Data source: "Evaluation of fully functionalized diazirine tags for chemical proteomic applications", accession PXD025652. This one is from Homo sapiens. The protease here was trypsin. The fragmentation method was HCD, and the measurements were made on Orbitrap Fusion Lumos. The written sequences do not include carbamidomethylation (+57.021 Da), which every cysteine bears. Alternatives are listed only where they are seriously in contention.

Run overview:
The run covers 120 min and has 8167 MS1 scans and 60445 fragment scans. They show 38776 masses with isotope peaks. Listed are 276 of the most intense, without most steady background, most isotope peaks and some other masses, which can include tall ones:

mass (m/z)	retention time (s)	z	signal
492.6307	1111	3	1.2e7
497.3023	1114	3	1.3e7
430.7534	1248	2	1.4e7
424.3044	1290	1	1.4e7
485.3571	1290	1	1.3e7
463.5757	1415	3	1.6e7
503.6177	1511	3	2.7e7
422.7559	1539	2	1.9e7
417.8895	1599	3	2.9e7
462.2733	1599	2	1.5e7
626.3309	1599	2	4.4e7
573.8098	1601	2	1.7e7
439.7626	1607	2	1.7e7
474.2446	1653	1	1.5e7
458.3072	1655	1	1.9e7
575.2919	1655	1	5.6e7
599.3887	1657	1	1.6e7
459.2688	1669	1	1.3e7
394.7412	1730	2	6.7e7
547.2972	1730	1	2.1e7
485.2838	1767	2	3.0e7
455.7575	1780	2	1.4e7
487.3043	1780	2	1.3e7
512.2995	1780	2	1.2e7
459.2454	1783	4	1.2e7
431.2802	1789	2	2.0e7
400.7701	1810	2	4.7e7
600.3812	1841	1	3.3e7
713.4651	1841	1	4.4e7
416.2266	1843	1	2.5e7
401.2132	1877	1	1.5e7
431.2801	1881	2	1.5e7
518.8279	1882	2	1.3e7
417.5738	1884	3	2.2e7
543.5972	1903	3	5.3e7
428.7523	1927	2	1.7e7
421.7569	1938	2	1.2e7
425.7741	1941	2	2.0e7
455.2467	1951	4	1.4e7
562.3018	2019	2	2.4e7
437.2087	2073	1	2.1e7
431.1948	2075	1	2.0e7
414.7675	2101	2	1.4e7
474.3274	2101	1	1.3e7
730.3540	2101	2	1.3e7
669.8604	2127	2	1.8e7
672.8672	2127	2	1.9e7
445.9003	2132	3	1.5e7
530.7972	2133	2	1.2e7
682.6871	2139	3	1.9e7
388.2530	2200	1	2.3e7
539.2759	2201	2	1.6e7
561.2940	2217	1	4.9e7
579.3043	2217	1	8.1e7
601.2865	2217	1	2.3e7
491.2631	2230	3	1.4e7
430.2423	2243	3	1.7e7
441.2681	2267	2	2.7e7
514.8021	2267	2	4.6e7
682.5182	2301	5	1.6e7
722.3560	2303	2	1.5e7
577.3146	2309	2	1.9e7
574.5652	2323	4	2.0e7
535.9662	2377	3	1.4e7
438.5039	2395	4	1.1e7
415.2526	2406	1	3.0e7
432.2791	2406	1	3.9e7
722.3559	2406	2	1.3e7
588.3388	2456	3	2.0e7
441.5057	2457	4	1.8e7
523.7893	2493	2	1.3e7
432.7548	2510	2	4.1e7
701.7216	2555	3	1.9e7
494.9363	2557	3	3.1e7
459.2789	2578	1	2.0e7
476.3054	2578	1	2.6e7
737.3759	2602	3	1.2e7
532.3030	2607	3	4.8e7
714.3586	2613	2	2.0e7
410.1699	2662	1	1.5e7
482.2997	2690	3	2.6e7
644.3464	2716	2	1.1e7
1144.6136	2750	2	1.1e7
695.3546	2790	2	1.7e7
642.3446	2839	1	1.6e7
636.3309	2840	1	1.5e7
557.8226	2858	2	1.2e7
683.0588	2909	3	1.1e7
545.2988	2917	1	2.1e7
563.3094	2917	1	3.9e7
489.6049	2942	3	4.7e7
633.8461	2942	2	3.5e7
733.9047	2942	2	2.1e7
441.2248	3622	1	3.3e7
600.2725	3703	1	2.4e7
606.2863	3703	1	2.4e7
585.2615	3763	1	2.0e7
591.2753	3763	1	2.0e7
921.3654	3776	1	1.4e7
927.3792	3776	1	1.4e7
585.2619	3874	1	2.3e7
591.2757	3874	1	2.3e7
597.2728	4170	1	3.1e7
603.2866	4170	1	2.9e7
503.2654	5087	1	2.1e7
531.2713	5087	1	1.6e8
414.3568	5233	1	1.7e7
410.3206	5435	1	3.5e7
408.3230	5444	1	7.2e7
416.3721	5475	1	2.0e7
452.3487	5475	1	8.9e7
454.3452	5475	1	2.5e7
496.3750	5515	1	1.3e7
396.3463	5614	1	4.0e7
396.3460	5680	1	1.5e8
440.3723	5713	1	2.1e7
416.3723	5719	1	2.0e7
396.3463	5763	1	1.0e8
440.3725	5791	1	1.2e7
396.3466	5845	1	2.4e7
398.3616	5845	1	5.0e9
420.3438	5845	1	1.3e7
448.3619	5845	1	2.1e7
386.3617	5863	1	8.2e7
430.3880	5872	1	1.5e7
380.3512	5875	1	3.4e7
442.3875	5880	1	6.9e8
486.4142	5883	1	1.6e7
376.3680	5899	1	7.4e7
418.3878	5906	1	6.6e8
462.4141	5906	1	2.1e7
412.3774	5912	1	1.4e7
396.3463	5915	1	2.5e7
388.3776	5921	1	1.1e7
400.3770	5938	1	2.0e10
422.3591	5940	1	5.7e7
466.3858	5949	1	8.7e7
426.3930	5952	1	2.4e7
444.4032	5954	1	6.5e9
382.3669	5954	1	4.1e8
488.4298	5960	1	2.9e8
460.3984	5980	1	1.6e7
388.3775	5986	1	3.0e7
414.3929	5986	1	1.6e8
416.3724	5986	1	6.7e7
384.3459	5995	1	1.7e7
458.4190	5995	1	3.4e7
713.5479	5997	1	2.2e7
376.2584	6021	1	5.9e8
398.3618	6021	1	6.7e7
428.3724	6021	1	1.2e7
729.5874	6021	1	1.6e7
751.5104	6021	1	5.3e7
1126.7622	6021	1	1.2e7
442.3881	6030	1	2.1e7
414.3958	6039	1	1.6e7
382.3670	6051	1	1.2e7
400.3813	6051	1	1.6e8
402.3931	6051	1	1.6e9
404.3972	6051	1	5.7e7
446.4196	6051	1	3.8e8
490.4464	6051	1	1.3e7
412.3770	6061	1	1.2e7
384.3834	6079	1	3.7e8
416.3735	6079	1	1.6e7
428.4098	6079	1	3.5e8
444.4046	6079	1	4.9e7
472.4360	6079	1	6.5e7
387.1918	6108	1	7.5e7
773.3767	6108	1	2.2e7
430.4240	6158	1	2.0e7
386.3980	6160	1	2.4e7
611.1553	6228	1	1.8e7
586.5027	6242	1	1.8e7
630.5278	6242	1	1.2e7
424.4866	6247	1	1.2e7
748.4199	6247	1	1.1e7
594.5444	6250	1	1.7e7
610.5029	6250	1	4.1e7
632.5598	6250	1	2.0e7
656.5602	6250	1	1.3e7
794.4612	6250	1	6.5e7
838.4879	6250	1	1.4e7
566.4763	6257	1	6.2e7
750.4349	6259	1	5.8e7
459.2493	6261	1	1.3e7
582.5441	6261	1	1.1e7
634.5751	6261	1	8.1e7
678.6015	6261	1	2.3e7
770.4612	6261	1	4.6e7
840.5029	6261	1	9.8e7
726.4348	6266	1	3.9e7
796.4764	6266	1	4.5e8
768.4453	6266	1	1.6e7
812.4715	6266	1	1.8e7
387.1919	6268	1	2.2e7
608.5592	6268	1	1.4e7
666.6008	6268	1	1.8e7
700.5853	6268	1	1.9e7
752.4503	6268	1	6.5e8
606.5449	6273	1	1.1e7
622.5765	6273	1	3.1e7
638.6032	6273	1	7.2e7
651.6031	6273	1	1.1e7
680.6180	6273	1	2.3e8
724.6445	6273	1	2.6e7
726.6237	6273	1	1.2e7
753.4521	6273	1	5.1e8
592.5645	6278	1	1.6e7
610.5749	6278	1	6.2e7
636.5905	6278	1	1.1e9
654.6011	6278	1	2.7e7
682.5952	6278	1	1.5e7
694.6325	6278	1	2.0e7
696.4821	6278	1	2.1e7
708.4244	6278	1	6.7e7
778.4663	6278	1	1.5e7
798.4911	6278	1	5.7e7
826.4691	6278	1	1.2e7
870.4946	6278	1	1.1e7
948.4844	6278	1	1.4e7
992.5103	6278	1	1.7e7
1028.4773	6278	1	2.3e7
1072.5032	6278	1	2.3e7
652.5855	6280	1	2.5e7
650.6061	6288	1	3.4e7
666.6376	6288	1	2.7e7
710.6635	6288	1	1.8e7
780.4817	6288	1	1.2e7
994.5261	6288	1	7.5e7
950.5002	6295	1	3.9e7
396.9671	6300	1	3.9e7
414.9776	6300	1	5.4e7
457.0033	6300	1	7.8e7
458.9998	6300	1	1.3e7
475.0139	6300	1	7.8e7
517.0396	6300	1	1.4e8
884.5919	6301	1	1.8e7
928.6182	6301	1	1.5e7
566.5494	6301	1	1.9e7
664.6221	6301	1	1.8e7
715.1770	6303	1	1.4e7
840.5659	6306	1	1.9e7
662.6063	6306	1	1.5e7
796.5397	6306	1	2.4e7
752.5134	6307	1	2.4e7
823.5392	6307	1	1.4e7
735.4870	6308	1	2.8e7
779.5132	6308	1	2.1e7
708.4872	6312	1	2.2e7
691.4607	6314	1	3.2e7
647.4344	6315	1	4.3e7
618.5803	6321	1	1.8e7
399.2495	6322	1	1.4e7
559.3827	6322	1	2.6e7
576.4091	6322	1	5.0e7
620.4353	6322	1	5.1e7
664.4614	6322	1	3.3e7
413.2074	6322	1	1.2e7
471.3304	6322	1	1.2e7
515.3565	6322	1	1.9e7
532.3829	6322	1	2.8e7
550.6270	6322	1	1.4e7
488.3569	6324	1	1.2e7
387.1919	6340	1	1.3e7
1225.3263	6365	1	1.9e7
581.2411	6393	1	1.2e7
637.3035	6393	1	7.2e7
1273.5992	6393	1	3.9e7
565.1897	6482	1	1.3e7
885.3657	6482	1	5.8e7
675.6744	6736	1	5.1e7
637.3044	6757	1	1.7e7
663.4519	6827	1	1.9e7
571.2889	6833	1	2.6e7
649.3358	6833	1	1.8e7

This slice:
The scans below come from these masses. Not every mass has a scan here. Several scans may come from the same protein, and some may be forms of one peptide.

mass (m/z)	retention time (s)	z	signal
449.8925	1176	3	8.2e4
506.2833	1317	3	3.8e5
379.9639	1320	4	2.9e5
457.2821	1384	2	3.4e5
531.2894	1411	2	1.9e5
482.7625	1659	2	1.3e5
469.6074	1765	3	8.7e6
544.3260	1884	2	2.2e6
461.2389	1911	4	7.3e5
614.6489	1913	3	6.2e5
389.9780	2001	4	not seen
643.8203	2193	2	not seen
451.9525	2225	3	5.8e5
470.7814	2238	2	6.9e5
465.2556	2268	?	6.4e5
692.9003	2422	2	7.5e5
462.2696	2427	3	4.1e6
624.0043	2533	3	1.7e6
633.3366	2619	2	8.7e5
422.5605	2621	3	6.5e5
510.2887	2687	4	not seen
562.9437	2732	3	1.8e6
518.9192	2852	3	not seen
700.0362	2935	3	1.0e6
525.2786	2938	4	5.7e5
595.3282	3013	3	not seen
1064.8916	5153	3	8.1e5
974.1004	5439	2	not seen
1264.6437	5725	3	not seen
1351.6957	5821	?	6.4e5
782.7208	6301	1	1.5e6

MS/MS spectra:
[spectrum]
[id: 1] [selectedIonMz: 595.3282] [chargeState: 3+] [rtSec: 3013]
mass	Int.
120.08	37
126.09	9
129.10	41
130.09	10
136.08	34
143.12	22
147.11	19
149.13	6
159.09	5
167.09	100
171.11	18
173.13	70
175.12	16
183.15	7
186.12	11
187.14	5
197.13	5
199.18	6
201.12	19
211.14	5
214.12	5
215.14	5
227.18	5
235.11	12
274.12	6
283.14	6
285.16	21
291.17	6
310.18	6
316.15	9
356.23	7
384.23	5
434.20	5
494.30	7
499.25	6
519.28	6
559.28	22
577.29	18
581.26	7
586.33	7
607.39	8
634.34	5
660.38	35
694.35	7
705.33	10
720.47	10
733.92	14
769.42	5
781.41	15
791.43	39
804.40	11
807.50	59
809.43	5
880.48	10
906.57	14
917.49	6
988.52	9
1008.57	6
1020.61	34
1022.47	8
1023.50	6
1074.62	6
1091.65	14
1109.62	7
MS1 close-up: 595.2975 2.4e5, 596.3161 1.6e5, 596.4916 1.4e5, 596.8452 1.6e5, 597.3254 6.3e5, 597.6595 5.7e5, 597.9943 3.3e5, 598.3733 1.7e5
Sequence: SIDFPLTKVYVVEGSK via the M+2 peak
Certainty: confident
Also possible: nothing close
Protein: CAAX prenyl protease 1 homolog (ZMPSTE24, O75844)
Ions assigned: 147.11: y1 +K | 291.17: y3 +GS | 519.28: y5 +VE | 781.41: y7 +YV | 880.48: y8 +V | 1008.57: y9 +K | 1109.62: y10 +T | 660.38: y12²⁺ +PL | 733.92: y13²⁺ +F | 791.43: y14²⁺ +D | 201.12: b2 +SI | 316.15: b3 +D | 129.10: y1-H2O | 130.09: y1-NH3 | 809.43: b15-H2O²⁺ | 173.13: a2 | 120.08: immonium F | 136.08: immonium Y

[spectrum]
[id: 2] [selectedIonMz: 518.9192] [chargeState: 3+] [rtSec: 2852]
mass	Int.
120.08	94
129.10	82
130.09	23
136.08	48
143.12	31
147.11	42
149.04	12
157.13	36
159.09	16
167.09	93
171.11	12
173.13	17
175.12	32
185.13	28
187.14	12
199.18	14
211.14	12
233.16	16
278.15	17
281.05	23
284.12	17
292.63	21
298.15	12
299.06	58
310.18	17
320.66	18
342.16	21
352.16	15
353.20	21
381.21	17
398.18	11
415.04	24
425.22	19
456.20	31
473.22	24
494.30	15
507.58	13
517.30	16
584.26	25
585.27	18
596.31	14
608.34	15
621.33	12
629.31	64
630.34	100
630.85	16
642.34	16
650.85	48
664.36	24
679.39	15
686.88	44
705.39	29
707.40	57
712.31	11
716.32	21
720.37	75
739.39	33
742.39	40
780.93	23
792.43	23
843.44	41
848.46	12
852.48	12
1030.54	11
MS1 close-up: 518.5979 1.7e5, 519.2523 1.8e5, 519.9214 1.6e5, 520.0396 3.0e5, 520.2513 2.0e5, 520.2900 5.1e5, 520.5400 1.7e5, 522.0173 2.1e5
Sequence: HGFNQQTLGFFMK
Certainty: confident
Also possible: nothing close
Protein: CAAX prenyl protease 1 homolog (ZMPSTE24, O75844)
Ions assigned: 147.11: y1 +K | 278.15: y2 +M | 425.22: y3 +F | 629.31: y5 +GF | 742.39: y6 +L | 843.44: y7 +T | 342.16: b3 +HGF | 456.20: b4 +N | 584.26: b5 +Q | 292.63: b5²⁺ | 712.31: b6 +Q | 129.10: y1-H2O | 130.09: y1-NH3 | 284.12: b5-NH3²⁺ | 398.18: b7-H2O²⁺ | 352.16: int GFF | 120.08: immonium F

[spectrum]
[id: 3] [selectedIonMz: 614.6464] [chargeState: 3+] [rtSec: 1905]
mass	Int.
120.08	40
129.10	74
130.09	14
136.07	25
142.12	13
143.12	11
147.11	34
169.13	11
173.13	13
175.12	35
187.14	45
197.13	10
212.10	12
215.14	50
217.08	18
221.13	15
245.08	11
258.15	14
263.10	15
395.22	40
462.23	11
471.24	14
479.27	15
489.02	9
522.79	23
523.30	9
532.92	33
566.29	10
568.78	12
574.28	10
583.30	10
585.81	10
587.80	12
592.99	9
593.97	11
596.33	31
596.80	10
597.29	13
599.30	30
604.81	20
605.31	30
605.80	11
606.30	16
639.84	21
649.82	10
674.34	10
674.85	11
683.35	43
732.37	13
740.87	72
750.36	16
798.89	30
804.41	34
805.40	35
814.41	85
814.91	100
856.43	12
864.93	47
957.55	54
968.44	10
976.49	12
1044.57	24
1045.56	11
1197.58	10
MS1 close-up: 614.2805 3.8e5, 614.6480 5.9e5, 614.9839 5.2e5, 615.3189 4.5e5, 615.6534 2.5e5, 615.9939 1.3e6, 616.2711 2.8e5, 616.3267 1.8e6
Sequence: LTFDSSFSPNTGKKNAK
Certainty: confident
Also possible: nothing close
Protein: Non-selective voltage-gated ion channel VDAC1 (VDAC1, P21796)
Ions assigned: 147.11: y1 +K | 957.55: y9 | 479.27: y9²⁺ | 1044.57: y10 +S | 522.79: y10²⁺ | 596.33: y11²⁺ +F | 639.84: y12²⁺ +S | 683.35: y13²⁺ +S | 740.87: y14²⁺ +D | 814.41: y15²⁺ +F | 864.93: y16²⁺ +T | 215.14: b2 +LT | 129.10: y1-H2O | 130.09: y1-NH3 | 674.34: y13-H2O²⁺ | 674.85: y13-NH3²⁺ | 732.37: y14-NH3²⁺ | 805.40: y15-H2O²⁺ | 856.43: y16-NH3²⁺ | 197.13: b2-H2O | 187.14: a2 | 212.10: int PN | 263.10: int FD | 120.08: immonium F | 814.91: y15²⁺ isotope

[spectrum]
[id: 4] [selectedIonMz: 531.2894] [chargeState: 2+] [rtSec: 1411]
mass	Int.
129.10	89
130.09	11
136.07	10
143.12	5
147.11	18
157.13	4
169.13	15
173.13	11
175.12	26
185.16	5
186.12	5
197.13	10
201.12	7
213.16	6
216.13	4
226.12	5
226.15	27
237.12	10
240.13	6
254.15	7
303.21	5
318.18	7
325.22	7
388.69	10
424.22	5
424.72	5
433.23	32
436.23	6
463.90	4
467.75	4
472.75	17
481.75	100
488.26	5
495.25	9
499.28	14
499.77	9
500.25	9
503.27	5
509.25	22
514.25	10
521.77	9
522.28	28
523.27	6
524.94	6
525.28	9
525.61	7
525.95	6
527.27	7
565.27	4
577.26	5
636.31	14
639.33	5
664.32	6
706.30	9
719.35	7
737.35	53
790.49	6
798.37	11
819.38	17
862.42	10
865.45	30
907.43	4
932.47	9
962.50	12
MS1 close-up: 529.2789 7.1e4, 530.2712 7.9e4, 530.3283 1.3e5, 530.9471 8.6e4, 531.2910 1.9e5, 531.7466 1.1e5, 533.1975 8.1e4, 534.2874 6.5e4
Sequence: VPKTAENFR
Certainty: confident
Also possible: nothing close
Protein: Peptidyl-prolyl cis-trans isomerase A (PPIA, P62937) (or a close relative)
Ions assigned: 175.12: y1 +R | 436.23: y3 +NF | 565.27: y4 +E | 636.31: y5 +A | 737.35: y6 +T | 865.45: y7 +K | 433.23: y7²⁺ | 962.50: y8 +P | 481.75: y8²⁺ | 197.13: b2 +VP | 325.22: b3 +K | 719.35: y6-H2O | 424.22: y7-H2O²⁺ | 424.72: y7-NH3²⁺ | 472.75: y8-H2O²⁺ | 169.13: a2 | 522.28: prec-H2O²⁺ | 226.15: int PK
Apparently also in the isolation window: KLLEGEESR [z=2] - 577.26: y5 | 706.30: y6 | 819.38: y7 | 932.47: y8

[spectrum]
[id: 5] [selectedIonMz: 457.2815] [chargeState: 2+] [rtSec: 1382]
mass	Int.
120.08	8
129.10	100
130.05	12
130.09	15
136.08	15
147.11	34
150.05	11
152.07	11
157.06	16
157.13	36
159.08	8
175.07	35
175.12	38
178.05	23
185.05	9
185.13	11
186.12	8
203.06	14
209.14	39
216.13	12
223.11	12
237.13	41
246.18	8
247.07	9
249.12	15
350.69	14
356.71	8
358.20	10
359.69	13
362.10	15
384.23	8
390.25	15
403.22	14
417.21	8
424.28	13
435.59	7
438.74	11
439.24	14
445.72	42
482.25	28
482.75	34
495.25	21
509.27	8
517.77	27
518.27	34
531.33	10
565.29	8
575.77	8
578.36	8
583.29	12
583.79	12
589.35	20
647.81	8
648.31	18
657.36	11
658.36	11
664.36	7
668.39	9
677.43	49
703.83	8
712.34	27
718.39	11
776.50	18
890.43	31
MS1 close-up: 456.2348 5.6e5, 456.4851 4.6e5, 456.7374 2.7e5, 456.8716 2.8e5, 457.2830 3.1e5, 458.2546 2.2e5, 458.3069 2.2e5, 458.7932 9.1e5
Sequence: HVVFGKVK
Certainty: confident
Also possible: nothing close
Protein: Peptidyl-prolyl cis-trans isomerase A (PPIA, P62937)
Ions assigned: 147.11: y1 +K | 246.18: y2 +V | 578.36: y5 +FGK | 677.43: y6 +V | 776.50: y7 +V | 237.13: b2 +HV | 668.39: b6 | 384.23: b7²⁺ +V | 129.10: y1-H2O | 130.09: y1-NH3 | 209.14: a2 | 120.08: immonium F

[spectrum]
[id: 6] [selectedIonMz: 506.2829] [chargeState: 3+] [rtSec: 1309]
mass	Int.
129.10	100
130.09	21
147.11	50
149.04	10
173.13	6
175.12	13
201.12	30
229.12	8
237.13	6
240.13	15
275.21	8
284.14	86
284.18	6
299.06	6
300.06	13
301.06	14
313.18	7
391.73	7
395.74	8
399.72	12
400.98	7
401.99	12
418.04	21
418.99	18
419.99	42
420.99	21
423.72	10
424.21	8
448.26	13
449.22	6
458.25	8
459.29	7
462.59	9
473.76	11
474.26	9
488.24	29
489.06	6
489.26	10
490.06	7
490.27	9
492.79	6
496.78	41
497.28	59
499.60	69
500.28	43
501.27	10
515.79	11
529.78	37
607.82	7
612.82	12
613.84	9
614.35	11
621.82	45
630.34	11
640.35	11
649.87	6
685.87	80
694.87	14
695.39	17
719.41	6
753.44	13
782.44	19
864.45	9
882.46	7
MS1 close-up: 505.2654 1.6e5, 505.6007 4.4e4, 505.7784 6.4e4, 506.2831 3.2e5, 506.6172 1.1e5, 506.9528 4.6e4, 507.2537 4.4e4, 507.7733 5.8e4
Sequence: RRPQPYPYPSKK
Certainty: confident
Also possible: nothing close
Protein: Thioredoxin-related transmembrane protein 1 (TMX1, Q9H3N1)
Ions assigned: 147.11: y1 +K | 275.21: y2 +K | 459.29: y4 +PS | 719.41: y6 +PY | 490.27: y8²⁺ +PY | 399.72: b6²⁺ | 529.78: b8²⁺ +PY | 621.82: b10²⁺ +PS | 685.87: b11²⁺ +K | 129.10: y1-H2O | 130.09: y1-NH3 | 612.82: b10-H2O²⁺ | 500.28: prec-H2O³⁺ | 313.18: int PSK

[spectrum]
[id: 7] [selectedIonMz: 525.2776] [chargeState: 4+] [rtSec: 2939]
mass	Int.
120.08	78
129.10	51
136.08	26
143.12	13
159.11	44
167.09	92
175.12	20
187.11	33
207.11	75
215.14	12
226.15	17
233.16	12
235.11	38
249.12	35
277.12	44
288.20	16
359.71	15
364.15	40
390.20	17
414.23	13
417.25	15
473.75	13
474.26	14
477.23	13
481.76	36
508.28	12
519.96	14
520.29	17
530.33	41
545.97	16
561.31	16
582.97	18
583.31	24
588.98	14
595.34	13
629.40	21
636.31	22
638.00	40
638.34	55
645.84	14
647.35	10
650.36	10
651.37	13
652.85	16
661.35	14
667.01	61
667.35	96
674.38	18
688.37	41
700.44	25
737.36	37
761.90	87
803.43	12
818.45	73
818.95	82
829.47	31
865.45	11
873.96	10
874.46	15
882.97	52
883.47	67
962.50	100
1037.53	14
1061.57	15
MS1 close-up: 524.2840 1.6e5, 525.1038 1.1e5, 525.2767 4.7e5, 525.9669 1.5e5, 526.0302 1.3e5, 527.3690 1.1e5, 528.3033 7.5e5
Relative to scan 4, the neutral mass is about 1036.52 Da heavier. Shared peaks include scan 4's y1, y5, y6, y7, y8 and y8²⁺.
Sequence: VSFELFADKVPKTAENFR
Certainty: confident
Also possible: nothing close
Protein: Peptidyl-prolyl cis-trans isomerase A (PPIA, P62937)
Ions assigned: 175.12: y1 +R | 636.31: y5 | 737.36: y6 +T | 865.45: y7 +K | 962.50: y8 +P | 481.76: y8²⁺ | 1061.57: y9 +V | 595.34: y10²⁺ +K | 652.85: y11²⁺ +D | 688.37: y12²⁺ +A | 761.90: y13²⁺ +F | 818.45: y14²⁺ +L | 545.97: y14³⁺ | 882.97: y15²⁺ +E | 588.98: y15³⁺ | 638.00: y16³⁺ +F | 667.01: y17³⁺ +S | 187.11: b2 +VS | 1037.53: b9 | 873.96: y15-H2O²⁺ | 874.46: y15-NH3²⁺ | 159.11: a2 | 207.11: int SF-CO | 226.15: int PK | 235.11: int SF | 249.12: int FE-CO | 277.12: int FE | 364.15: int SFE | 390.20: int FEL | 414.23: int ADKV | 477.23: int SFEL | 120.08: immonium F | 638.34: y16³⁺ isotope | 667.35: y17³⁺ isotope | 818.95: y14²⁺ isotope | 883.47: y15²⁺ isotope
Apparently also in the isolation window: KGGKEFVEAVLELR [z=3] - 288.20: y2 | 417.25: y3 | 530.33: y4 | 629.40: y5 | 647.35: b6 | 700.44: y6 | 829.47: y7

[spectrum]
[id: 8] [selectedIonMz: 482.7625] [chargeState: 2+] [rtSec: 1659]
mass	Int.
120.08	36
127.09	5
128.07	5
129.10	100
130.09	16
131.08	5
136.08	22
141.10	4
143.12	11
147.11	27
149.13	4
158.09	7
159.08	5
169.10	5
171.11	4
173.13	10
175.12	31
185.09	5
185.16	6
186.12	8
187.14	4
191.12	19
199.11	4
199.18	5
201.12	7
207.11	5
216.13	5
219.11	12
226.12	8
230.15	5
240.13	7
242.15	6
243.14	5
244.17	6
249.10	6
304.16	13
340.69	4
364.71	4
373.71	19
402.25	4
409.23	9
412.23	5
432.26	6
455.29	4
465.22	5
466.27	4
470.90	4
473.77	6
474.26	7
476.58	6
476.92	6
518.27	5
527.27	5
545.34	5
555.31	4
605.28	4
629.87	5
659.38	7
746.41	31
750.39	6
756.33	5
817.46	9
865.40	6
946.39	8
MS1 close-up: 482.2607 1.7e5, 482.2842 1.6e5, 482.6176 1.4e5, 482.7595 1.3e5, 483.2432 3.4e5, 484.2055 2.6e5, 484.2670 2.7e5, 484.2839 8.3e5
Sequence: FASNLKER
Certainty: confident
Also possible: nothing close
Protein: Bystin (BYSL, Q13895)
Ions assigned: 175.12: y1 +R | 304.16: y2 +E | 432.26: y3 +K | 545.34: y4 +L | 659.38: y5 +N | 746.41: y6 +S | 373.71: y6²⁺ | 817.46: y7 +A | 409.23: y7²⁺ | 219.11: b2 +FA | 158.09: y1-NH3 | 364.71: y6-H2O²⁺ | 191.12: a2 | 473.77: prec-H2O²⁺ | 474.26: prec-NH3²⁺ | 120.08: immonium F

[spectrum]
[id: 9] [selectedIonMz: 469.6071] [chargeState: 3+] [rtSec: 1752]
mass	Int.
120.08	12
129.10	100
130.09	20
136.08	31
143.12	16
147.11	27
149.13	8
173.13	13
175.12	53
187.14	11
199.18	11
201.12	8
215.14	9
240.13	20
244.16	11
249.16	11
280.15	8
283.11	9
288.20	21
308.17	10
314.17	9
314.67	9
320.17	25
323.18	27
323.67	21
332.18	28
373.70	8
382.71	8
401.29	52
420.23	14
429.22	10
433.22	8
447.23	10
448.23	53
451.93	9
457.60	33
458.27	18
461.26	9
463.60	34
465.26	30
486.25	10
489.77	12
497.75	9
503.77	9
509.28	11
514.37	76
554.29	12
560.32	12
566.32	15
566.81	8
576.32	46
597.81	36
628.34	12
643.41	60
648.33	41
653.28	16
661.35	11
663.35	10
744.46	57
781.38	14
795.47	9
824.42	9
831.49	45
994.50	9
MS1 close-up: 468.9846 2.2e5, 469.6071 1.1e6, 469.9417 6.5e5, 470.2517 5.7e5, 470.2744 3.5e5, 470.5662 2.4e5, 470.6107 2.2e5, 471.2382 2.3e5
Sequence: RYQKSTELLIR
Certainty: confident
Also possible: nothing close
Protein: Histone H3.2 (H3C15, Q71DI3) (or a close relative)
Ions assigned: 175.12: y1 +R | 288.20: y2 +I | 401.29: y3 +L | 514.37: y4 +L | 643.41: y5 +E | 744.46: y6 +T | 831.49: y7 +S | 320.17: b2 +RY | 448.23: b3 +Q | 576.32: b4 +K | 663.35: b5 +S | 332.18: b5²⁺ | 382.71: b6²⁺ +T | 447.23: b7²⁺ +E | 503.77: b8²⁺ +L | 560.32: b9²⁺ +L | 280.15: b4-NH3²⁺ | 323.18: b5-H2O²⁺ | 373.70: b6-H2O²⁺ | 420.23: a3 | 463.60: prec-H2O³⁺ | 136.08: immonium Y

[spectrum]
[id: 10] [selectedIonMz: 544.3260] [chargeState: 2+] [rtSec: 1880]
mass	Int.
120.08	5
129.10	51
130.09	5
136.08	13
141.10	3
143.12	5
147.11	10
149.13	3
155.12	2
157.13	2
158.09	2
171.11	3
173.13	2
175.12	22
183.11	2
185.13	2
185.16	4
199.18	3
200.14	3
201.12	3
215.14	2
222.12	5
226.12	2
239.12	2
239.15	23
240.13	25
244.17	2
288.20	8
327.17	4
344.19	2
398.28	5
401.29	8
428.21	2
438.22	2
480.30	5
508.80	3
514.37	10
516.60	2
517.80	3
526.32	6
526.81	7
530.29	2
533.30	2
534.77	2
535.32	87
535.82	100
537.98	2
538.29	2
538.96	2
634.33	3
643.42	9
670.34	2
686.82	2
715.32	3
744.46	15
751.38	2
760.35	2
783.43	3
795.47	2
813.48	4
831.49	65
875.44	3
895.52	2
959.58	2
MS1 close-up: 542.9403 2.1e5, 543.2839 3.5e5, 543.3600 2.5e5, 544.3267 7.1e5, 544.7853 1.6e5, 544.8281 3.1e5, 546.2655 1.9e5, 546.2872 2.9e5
Against scan 9, this peptide measures about 319.16 Da lighter. Shared peaks include that scan's y1, y2, y3, y4, y5, y6 and y7. Moved by the same mass: scan 9's b5 to 344.19 (b3 here).
Sequence: QKSTELLIR
Certainty: confident
Also possible: nothing close
Protein: Histone H3.2 (H3C15, Q71DI3) (or a close relative)
Ions assigned: 175.12: y1 +R | 288.20: y2 +I | 401.29: y3 +L | 514.37: y4 +L | 643.42: y5 +E | 744.46: y6 +T | 831.49: y7 +S | 959.58: y8 +K | 480.30: y8²⁺ | 344.19: b3 +QKS | 158.09: y1-NH3 | 813.48: y7-H2O | 239.15: b2-H2O | 240.13: b2-NH3 | 327.17: b3-NH3 | 428.21: b4-NH3 | 670.34: b6-NH3 | 783.43: b7-NH3 | 895.52: b8-H2O | 535.32: prec-H2O²⁺ | 535.82: prec-NH3²⁺

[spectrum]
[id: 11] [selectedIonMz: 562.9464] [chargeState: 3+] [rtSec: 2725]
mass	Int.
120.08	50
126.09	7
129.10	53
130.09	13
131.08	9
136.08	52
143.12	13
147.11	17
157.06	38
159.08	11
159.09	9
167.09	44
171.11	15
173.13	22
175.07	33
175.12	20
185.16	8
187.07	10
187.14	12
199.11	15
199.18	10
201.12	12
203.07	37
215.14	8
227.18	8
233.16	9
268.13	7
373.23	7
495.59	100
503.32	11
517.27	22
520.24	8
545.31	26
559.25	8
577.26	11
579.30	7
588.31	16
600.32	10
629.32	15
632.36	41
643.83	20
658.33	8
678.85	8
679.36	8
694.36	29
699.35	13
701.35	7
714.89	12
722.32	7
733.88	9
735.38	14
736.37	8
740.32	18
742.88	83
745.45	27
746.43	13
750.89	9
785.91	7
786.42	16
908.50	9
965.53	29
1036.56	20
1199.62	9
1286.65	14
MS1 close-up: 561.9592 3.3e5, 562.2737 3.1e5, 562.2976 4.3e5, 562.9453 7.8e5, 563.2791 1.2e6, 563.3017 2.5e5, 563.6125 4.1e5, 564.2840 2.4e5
Sequence: SDPTSYAGYIEDLKK
Certainty: confident
Also possible: nothing close
Protein: Sodium/potassium-transporting ATPase subunit beta-3 (ATP1B3, P54709)
Ions assigned: 147.11: y1 +K | 503.32: y4 +DLK | 632.36: y5 +E | 745.45: y6 +I | 373.23: y6²⁺ | 908.50: y7 +Y | 965.53: y8 +G | 1036.56: y9 +A | 1199.62: y10 +Y | 600.32: y10²⁺ | 1286.65: y11 +S | 643.83: y11²⁺ | 694.36: y12²⁺ +T | 742.88: y13²⁺ +P | 495.59: y13³⁺ | 203.07: b2 +SD | 129.10: y1-H2O | 130.09: y1-NH3 | 733.88: y13-H2O²⁺ | 175.07: a2 | 520.24: int PTSYA | 577.26: int PTSYAG | 136.08: immonium Y

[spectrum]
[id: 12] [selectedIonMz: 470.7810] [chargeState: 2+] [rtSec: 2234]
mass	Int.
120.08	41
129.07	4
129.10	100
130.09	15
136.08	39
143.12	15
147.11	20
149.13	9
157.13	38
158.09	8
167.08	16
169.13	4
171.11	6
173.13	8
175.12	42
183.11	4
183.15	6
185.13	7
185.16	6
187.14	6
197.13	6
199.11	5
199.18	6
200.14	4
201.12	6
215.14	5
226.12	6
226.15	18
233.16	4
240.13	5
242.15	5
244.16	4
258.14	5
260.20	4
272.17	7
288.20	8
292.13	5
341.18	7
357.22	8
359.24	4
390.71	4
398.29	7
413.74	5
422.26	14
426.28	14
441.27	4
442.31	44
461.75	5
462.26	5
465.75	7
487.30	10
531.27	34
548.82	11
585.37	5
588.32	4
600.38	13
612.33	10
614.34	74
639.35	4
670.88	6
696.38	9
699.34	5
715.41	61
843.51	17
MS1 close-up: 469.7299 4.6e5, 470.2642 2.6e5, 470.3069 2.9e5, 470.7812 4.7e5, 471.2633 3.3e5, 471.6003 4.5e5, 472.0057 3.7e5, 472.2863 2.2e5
Sequence: PKDIQLAR
Certainty: confident
Also possible: nothing close
Protein: Histone H3.2 (H3C15, Q71DI3) (or a close relative)
Ions assigned: 175.12: y1 +R | 359.24: y3 +LA | 487.30: y4 +Q | 600.38: y5 +I | 715.41: y6 +D | 843.51: y7 +K | 422.26: y7²⁺ | 226.15: b2 +PK | 341.18: b3 +D | 158.09: y1-NH3 | 413.74: y7-NH3²⁺ | 462.26: prec-NH3²⁺

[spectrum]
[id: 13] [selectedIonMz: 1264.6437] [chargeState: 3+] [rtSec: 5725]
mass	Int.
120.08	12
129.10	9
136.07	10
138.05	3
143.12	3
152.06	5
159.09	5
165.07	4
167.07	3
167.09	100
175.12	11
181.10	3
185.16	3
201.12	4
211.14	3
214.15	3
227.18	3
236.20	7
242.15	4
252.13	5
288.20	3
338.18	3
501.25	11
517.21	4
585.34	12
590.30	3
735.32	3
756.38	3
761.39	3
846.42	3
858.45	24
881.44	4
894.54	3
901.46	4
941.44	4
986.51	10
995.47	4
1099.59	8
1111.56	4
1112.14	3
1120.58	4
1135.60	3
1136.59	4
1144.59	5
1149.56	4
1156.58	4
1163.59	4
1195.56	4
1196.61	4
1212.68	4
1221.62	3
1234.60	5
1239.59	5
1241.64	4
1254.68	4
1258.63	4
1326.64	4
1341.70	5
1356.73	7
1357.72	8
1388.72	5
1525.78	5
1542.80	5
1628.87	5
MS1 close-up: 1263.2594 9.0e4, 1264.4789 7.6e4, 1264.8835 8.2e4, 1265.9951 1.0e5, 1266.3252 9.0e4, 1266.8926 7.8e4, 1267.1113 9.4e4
Sequence: FIACNEIFLMPATVFM(ox)LFSGQGSLLQPFIYYR via the M+2 peak
Certainty: leaning
Also possible: nothing close
Protein: Transmembrane protein 33 (TMEM33, P57088), if the peptide is right
Ions assigned: 175.12: y1 +R | 338.18: y2 +Y | 501.25: y3 +Y | 761.39: y5 +FI | 858.45: y6 +P | 986.51: y7 +Q | 1099.59: y8 +L | 1212.68: y9 +L | 1356.73: y11 +GS | 1628.87: y14 +SGQ | 1341.70: y23²⁺ | 735.32: b6 | 995.47: b8 +IF | 1239.59: b10 +LM | 517.21: int CNEI | 120.08: immonium F | 136.07: immonium Y

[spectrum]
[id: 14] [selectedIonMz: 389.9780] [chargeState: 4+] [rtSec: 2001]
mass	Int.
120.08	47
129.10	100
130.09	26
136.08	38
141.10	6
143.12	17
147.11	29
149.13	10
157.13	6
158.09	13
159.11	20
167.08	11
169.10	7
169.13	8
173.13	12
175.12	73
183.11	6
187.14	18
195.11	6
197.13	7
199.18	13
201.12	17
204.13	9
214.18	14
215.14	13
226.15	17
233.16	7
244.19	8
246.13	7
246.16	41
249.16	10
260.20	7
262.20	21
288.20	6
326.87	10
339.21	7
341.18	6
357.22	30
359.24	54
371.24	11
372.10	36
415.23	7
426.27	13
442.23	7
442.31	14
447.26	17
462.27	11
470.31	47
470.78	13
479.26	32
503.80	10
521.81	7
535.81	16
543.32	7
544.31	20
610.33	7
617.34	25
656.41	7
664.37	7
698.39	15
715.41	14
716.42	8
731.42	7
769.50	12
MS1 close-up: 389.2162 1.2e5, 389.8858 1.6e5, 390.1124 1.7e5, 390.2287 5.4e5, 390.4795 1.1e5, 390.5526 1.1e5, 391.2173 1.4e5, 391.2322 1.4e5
Against scan 12, this peptide measures about 616.34 Da heavier. Shared peaks include that scan's y1, y3 and y6.
Sequence: RVTIM(ox)PKDIQLAR
Certainty: confident
Also possible: nothing close
Protein: Histone H3.2 (H3C15, Q71DI3) (or a close relative)
Ions assigned: 175.12: y1 +R | 246.16: y2 +A | 359.24: y3 +L | 715.41: y6 +DIQ | 470.78: y8²⁺ +PK | 357.22: b3 +RVT | 470.31: b4 +I | 617.34: b5 +M(ox) | 479.26: b8²⁺ +PKD | 535.81: b9²⁺ +I | 158.09: y1-NH3 | 698.39: y6-NH3 | 462.27: y8-NH3²⁺ | 120.08: b2-NH3²⁺ | 339.21: b3-H2O | 442.31: a4 | 341.18: int PKD

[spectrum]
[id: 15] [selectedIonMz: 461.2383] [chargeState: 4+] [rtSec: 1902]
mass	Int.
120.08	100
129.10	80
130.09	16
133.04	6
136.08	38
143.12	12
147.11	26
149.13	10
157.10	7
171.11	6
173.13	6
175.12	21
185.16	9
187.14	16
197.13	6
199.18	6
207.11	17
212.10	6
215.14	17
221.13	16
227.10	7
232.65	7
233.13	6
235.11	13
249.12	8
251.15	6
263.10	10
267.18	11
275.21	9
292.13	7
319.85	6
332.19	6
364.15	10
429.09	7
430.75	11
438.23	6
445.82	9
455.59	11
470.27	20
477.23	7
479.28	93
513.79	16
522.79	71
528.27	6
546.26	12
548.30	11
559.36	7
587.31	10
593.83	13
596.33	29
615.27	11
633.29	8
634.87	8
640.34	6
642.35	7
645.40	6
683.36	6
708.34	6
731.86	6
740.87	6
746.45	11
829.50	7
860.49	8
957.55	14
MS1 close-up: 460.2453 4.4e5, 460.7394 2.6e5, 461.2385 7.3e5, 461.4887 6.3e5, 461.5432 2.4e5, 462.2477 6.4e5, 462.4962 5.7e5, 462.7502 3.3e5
Same neutral mass as scan 3, in a different charge state and at about the same time. Recurring here: scan 3's b2, y1, y9, y9²⁺, y10²⁺, y11²⁺, y13²⁺ and y14²⁺.
Sequence: LTFDSSFSPNTGKKNAK
Certainty: confident
Also possible: nothing close
Protein: Non-selective voltage-gated ion channel VDAC1 (VDAC1, P21796)
Ions assigned: 147.11: y1 +K | 332.19: y3 +NA | 746.45: y7 | 860.49: y8 +N | 430.75: y8²⁺ | 957.55: y9 +P | 479.28: y9²⁺ | 319.85: y9³⁺ | 522.79: y10²⁺ +S | 596.33: y11²⁺ +F | 683.36: y13²⁺ +SS | 740.87: y14²⁺ +D | 215.14: b2 +LT | 477.23: b4 +FD | 129.10: y1-H2O | 130.09: y1-NH3 | 470.27: y9-H2O²⁺ | 513.79: y10-H2O²⁺ | 731.86: y14-H2O²⁺ | 197.13: b2-H2O | 546.26: b5-H2O | 633.29: b6-H2O | 187.14: a2 | 207.11: int SF-CO | 212.10: int PN | 221.13: int TF-CO | 235.11: int SF | 249.12: int TF | 263.10: int FD | 364.15: int TFD | 120.08: immonium F

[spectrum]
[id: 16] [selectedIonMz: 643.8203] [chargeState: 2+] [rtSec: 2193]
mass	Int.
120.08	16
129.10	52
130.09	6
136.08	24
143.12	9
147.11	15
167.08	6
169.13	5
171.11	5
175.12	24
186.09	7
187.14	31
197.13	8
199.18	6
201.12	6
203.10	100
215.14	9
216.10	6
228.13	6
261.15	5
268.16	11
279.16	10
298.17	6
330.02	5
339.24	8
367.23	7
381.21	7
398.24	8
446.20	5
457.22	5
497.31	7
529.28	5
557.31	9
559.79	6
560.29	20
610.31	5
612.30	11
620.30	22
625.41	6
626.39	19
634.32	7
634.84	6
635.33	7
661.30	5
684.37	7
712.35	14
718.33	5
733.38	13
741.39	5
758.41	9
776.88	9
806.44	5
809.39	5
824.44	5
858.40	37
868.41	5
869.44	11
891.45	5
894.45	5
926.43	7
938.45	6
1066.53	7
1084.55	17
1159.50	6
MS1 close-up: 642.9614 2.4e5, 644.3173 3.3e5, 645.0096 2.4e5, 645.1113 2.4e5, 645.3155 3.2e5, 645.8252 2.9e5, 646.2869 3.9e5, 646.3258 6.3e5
Sequence: PVAVGPYGQSQPS
Certainty: confident
Also possible: nothing close
Protein: Reactive oxygen species modulator 1 (ROMO1, P60602)
Ions assigned: 203.10: y2 +PS | 197.13: b2 +PV | 268.16: b3 +A | 367.23: b4 +V | 684.37: b7 +GPY | 741.39: b8 +G | 869.44: b9 +Q | 1084.55: b11 +SQ | 1066.53: b11-H2O | 169.13: a2 | 339.24: a4 | 228.13: int AVG | 136.08: immonium Y

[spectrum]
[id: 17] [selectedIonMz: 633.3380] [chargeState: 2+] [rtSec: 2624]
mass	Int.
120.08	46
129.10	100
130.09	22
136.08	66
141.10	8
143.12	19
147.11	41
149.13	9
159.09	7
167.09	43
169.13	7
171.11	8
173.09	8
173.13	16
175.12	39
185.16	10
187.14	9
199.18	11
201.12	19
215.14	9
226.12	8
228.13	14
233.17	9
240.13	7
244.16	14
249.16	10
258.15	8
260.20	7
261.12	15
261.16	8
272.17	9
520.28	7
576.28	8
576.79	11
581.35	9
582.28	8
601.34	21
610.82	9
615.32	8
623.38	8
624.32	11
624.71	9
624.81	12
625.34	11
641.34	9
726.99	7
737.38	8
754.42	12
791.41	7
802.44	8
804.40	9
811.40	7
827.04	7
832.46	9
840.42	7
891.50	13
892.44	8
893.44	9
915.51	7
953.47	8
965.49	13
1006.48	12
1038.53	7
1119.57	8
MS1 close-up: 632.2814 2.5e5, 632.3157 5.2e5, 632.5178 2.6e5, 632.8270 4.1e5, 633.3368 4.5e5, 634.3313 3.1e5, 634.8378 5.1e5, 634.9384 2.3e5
Sequence: LNFHLYM(ox)ALK
Certainty: confident
Also possible: nothing close
Protein: Bystin (BYSL, Q13895)
Ions assigned: 147.11: y1 +K | 260.20: y2 +L | 641.34: y5 +YM(ox)A | 754.42: y6 +L | 1038.53: y8 +FH | 576.79: y9²⁺ +N | 228.13: b2 +LN | 625.34: b5 +FHL | 1006.48: b8 +YM(ox)A | 1119.57: b9 +L | 129.10: y1-H2O | 130.09: y1-NH3 | 737.38: y6-NH3 | 601.34: prec-CH4SO²⁺ | 624.32: prec-H2O²⁺ | 120.08: immonium F | 136.08: immonium Y

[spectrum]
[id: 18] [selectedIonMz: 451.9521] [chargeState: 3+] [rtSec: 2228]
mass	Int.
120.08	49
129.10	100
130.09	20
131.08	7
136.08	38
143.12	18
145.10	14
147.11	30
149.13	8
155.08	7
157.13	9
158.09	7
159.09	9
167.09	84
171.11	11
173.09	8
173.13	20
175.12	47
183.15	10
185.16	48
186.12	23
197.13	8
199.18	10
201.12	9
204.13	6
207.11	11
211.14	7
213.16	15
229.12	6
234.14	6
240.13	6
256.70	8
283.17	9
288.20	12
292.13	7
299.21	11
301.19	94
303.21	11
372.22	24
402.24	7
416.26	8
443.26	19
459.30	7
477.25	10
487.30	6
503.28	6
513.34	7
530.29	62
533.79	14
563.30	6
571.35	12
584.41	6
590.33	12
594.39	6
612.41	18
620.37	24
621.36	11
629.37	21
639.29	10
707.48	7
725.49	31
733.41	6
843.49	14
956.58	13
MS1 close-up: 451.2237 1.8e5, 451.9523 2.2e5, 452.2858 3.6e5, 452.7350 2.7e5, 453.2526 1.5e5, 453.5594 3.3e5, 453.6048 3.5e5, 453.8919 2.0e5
Sequence: VLGKITLVSAAPGK
Certainty: confident
Also possible: nothing close
Protein: Acyl-coenzyme A thioesterase 13 (ACOT13, Q9NPJ3)
Ions assigned: 147.11: y1 +K | 204.13: y2 +G | 301.19: y3 +P | 372.22: y4 +A | 443.26: y5 +A | 530.29: y6 +S | 629.37: y7 +V | 843.49: y9 +TL | 956.58: y10 +I | 571.35: y12²⁺ +GK | 213.16: b2 +VL | 612.41: b6 | 725.49: b7 +L | 129.10: y1-H2O | 130.09: y1-NH3 | 186.12: y2-H2O | 283.17: y3-H2O | 594.39: b6-H2O | 707.48: b7-H2O | 185.16: a2 | 584.41: a6 | 240.13: int AAP | 299.21: int LGK

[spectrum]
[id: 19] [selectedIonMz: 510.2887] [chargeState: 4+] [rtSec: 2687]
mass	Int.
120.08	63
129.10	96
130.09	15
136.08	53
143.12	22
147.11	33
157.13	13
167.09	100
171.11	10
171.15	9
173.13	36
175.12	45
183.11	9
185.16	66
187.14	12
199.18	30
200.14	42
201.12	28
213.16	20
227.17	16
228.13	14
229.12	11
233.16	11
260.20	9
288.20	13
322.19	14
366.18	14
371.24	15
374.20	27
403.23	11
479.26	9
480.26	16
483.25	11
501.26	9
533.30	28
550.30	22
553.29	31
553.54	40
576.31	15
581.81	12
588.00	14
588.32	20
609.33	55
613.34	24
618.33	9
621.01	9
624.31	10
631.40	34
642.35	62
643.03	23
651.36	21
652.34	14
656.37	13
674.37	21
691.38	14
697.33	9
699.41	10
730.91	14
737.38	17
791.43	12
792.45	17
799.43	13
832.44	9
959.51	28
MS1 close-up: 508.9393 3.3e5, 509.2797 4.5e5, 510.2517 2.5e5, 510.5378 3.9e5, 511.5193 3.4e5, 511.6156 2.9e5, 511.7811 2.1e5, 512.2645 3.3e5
Sequence: IVVEHIIM(ox)KPACPLFVR
Certainty: confident
Also possible: nothing close
Protein: Transmembrane protein 33 (TMEM33, P57088)
Ions assigned: 175.12: y1 +R | 631.40: y5 | 791.43: y6 +C | 959.51: y8 +PA | 480.26: y8²⁺ | 674.37: y11²⁺ +IM(ox)K | 730.91: y12²⁺ +I | 799.43: y13²⁺ +H | 533.30: y13³⁺ | 576.31: y14³⁺ +E | 609.33: y15³⁺ +V | 642.35: y16³⁺ +V | 213.16: b2 +IV | 185.16: a2 | 366.18: int VEH | 479.26: int VEHI | 120.08: immonium F

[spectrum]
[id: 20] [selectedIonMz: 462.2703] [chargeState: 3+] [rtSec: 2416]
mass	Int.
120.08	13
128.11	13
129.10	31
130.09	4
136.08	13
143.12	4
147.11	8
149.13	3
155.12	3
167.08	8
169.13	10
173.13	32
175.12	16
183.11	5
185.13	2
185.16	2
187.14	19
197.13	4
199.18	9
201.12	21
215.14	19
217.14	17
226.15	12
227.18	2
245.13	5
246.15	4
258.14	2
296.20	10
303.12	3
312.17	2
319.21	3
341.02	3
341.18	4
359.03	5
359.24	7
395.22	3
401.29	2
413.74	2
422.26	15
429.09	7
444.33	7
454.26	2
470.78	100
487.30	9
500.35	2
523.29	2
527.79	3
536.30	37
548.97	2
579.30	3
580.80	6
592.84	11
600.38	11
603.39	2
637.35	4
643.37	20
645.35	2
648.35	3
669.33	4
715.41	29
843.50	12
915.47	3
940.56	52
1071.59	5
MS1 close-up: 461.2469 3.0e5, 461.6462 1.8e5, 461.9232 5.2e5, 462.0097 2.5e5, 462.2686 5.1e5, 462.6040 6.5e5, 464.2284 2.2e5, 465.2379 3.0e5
Compared with scan 12, the neutral mass is about 444.24 Da heavier. The peaks in common include scan 12's y1, y3, y4, y5, y6, y7 and y7²⁺.
Sequence: VTIMPKDIQLAR
Certainty: confident
Also possible: nothing close
Protein: Histone H3.2 (H3C15, Q71DI3) (or a close relative)
Ions assigned: 175.12: y1 +R | 246.15: y2 +A | 359.24: y3 +L | 487.30: y4 +Q | 600.38: y5 +I | 715.41: y6 +D | 843.50: y7 +K | 422.26: y7²⁺ | 940.56: y8 +P | 470.78: y8²⁺ | 1071.59: y9 +M | 536.30: y9²⁺ | 592.84: y10²⁺ +I | 643.37: y11²⁺ +T | 201.12: b2 +VT | 413.74: y7-NH3²⁺ | 527.79: y9-NH3²⁺ | 183.11: b2-H2O | 296.20: b3-H2O | 173.13: a2 | 185.13: int LA | 187.14: int TI-CO | 197.13: int TI-H2O | 215.14: int TI | 217.14: int IM-CO | 226.15: int PK | 245.13: int IM | 341.18: int PKD

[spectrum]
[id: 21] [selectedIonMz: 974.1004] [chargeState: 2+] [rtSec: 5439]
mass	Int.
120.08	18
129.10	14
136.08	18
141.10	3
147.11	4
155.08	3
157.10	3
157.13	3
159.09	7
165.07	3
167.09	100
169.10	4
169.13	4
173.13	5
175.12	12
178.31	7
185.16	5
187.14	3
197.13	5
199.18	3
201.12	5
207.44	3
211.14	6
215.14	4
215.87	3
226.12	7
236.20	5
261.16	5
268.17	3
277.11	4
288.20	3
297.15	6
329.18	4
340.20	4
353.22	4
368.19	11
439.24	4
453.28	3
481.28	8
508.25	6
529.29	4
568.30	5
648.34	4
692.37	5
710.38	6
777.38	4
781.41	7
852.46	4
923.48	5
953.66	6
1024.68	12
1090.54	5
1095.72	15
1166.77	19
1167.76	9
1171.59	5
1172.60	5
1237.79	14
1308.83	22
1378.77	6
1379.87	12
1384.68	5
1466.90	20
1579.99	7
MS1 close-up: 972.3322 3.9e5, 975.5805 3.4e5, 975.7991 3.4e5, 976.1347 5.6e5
Sequence: AGPAALSAAAAAALAAALLLLR
Certainty: fairly confident
Also possible: nothing close
Protein: Isoform 3 of Protein HTATIP2 (HTATIP2, Q9BUP3-3)
Ions assigned: 175.12: y1 +R | 288.20: y2 +L | 953.66: y9 | 1024.68: y10 +A | 1095.72: y11 +A | 1166.77: y12 +A | 1237.79: y13 +A | 1308.83: y14 +A | 1379.87: y15 +A | 1466.90: y16 +S | 1579.99: y17 +L | 226.12: b3 +AGP | 297.15: b4 +A | 368.19: b5 +A | 481.28: b6 +L | 568.30: b7 +S | 710.38: b9 +AA | 781.41: b10 +A | 852.46: b11 +A | 923.48: b12 +A | 692.37: b9-H2O | 340.20: a5 | 453.28: a6 | 353.22: int PAAL

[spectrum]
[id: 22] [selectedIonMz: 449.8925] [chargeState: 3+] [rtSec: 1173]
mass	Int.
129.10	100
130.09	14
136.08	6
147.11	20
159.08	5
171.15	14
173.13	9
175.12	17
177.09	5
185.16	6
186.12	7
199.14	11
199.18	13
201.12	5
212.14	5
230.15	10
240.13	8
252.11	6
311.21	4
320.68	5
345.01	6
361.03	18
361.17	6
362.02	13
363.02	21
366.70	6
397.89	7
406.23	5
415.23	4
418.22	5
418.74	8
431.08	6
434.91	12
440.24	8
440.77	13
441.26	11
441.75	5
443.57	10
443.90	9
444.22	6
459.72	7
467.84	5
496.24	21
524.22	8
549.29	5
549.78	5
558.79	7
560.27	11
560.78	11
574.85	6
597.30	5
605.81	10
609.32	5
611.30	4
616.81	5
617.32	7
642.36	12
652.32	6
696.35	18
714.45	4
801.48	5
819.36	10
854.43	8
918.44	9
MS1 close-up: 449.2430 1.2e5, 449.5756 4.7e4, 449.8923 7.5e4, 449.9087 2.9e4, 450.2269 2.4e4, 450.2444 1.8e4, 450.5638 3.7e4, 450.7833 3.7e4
Sequence: HNGTGGKSIYGEK
Certainty: confident
Also possible: nothing close
Protein: Peptidyl-prolyl cis-trans isomerase A (PPIA, P62937)
Ions assigned: 147.11: y1 +K | 496.24: y4 +YGE | 609.32: y5 +I | 696.35: y6 +S | 605.81: y12²⁺ | 252.11: b2 +HN | 524.22: b6 | 652.32: b7 +K | 129.10: y1-H2O | 130.09: y1-NH3 | 361.17: b8-H2O²⁺ | 443.90: prec-H2O³⁺ | 444.22: prec-NH3³⁺ | 136.08: immonium Y

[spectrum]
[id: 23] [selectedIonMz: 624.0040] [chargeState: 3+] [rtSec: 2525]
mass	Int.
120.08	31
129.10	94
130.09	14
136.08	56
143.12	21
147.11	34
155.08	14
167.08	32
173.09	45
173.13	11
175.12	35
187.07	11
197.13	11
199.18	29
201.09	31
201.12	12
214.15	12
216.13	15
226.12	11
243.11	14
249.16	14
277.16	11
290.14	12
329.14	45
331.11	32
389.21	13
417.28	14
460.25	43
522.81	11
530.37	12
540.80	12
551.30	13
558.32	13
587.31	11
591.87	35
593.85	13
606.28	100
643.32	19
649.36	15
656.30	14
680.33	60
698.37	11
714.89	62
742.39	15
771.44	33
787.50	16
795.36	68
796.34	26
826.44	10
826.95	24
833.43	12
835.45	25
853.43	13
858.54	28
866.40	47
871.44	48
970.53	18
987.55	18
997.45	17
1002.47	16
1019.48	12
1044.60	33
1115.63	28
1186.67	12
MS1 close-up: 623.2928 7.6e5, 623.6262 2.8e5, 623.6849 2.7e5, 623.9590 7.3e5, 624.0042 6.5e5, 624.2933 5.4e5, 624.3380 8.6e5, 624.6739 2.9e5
Sequence: AEQINQAAGEASAVLAKAK
Certainty: confident
Also possible: nothing close
Protein: Stomatin-like protein 2, mitochondrial (STOML2, Q9UJZ1)
Ions assigned: 147.11: y1 +K | 417.28: y4 +AKA | 530.37: y5 +L | 787.50: y8 +SAV | 858.54: y9 +A | 1044.60: y11 +GE | 522.81: y11²⁺ | 1115.63: y12 +A | 558.32: y12²⁺ | 1186.67: y13 +A | 593.85: y13²⁺ | 714.89: y15²⁺ +NQ | 771.44: y16²⁺ +I | 835.45: y17²⁺ +Q | 201.09: b2 +AE | 329.14: b3 +Q | 129.10: y1-H2O | 130.09: y1-NH3 | 201.12: y2-NH3 | 649.36: y14-NH3²⁺ | 826.95: y17-NH3²⁺ | 866.40: b9-NH3 | 173.09: a2
Apparently also in the isolation window: SKPGAAMVEMADGYAVDR [z=3] - 175.12: y1 | 216.13: b2 | 290.14: y2 | 389.21: y3 | 460.25: y4 | 643.32: b7 | 680.33: y6 | 742.39: b8 | 795.36: y7 | 1002.47: b10

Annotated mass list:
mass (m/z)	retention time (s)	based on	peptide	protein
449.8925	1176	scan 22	HNGTGGKSIYGEK	PPIA
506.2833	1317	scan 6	RRPQPYPYPSKK	TMX1
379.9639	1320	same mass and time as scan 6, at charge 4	RRPQPYPYPSKK	TMX1
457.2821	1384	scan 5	HVVFGKVK	PPIA
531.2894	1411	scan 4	VPKTAENFR	PPIA (or a close relative)
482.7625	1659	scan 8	FASNLKER	BYSL
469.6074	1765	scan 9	RYQKSTELLIR	H3C15 (or a close relative)
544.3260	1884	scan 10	QKSTELLIR	H3C15 (or a close relative)
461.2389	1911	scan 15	LTFDSSFSPNTGKKNAK	VDAC1
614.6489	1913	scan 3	LTFDSSFSPNTGKKNAK	VDAC1
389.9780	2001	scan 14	RVTIM(ox)PKDIQLAR	H3C15 (or a close relative)
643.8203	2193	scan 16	PVAVGPYGQSQPS	ROMO1
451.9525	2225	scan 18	VLGKITLVSAAPGK	ACOT13
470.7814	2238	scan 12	PKDIQLAR	H3C15 (or a close relative)
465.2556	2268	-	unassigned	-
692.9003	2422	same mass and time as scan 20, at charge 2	VTIMPKDIQLAR	H3C15 (or a close relative)
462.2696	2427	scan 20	VTIMPKDIQLAR	H3C15 (or a close relative)
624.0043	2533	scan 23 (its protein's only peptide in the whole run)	AEQINQAAGEASAVLAKAK	STOML2 (rests on one peptide)
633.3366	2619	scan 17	LNFHLYM(ox)ALK	BYSL
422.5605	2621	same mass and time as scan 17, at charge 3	LNFHLYM(ox)ALK	BYSL
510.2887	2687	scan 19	IVVEHIIM(ox)KPACPLFVR	TMEM33
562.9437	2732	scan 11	SDPTSYAGYIEDLKK	ATP1B3
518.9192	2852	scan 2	HGFNQQTLGFFMK	ZMPSTE24
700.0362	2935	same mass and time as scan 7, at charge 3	VSFELFADKVPKTAENFR	PPIA
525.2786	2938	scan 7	VSFELFADKVPKTAENFR	PPIA
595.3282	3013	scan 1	SIDFPLTKVYVVEGSK via the M+2 peak	ZMPSTE24
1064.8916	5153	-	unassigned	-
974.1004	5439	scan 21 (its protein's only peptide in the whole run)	AGPAALSAAAAAALAAALLLLR	HTATIP2 (rests on one peptide)
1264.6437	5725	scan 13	FIACNEIFLMPATVFM(ox)LFSGQGSLLQPFIYYR via the M+2 peak (uncertain)	TMEM33, if the peptide is right
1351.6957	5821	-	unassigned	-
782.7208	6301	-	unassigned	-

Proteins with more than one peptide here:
- Scans 1 and 2: 2 peptides of CAAX prenyl protease 1 homolog (ZMPSTE24, O75844). These scans cover residues 153-165 and 244-259 of its 475 residues.
- Scans 4, 5, 7 and 22: 4 peptides of Peptidyl-prolyl cis-trans isomerase A (PPIA, P62937). These scans cover residues 20-37, 70-82 and 126-133 of its 165 residues. 1 of the peptides could also come from a close relative.
- Scans 8 and 17: 2 peptides of Bystin (BYSL, Q13895). These scans cover residues 237-244 and 268-277 of its 437 residues.
- Scans 9, 10, 12, 14 and 20: 5 peptides of Histone H3.2 (H3C15, Q71DI3). These scans cover residues 54-64 and 117-129 of its 136 residues. Each could also come from a close relative.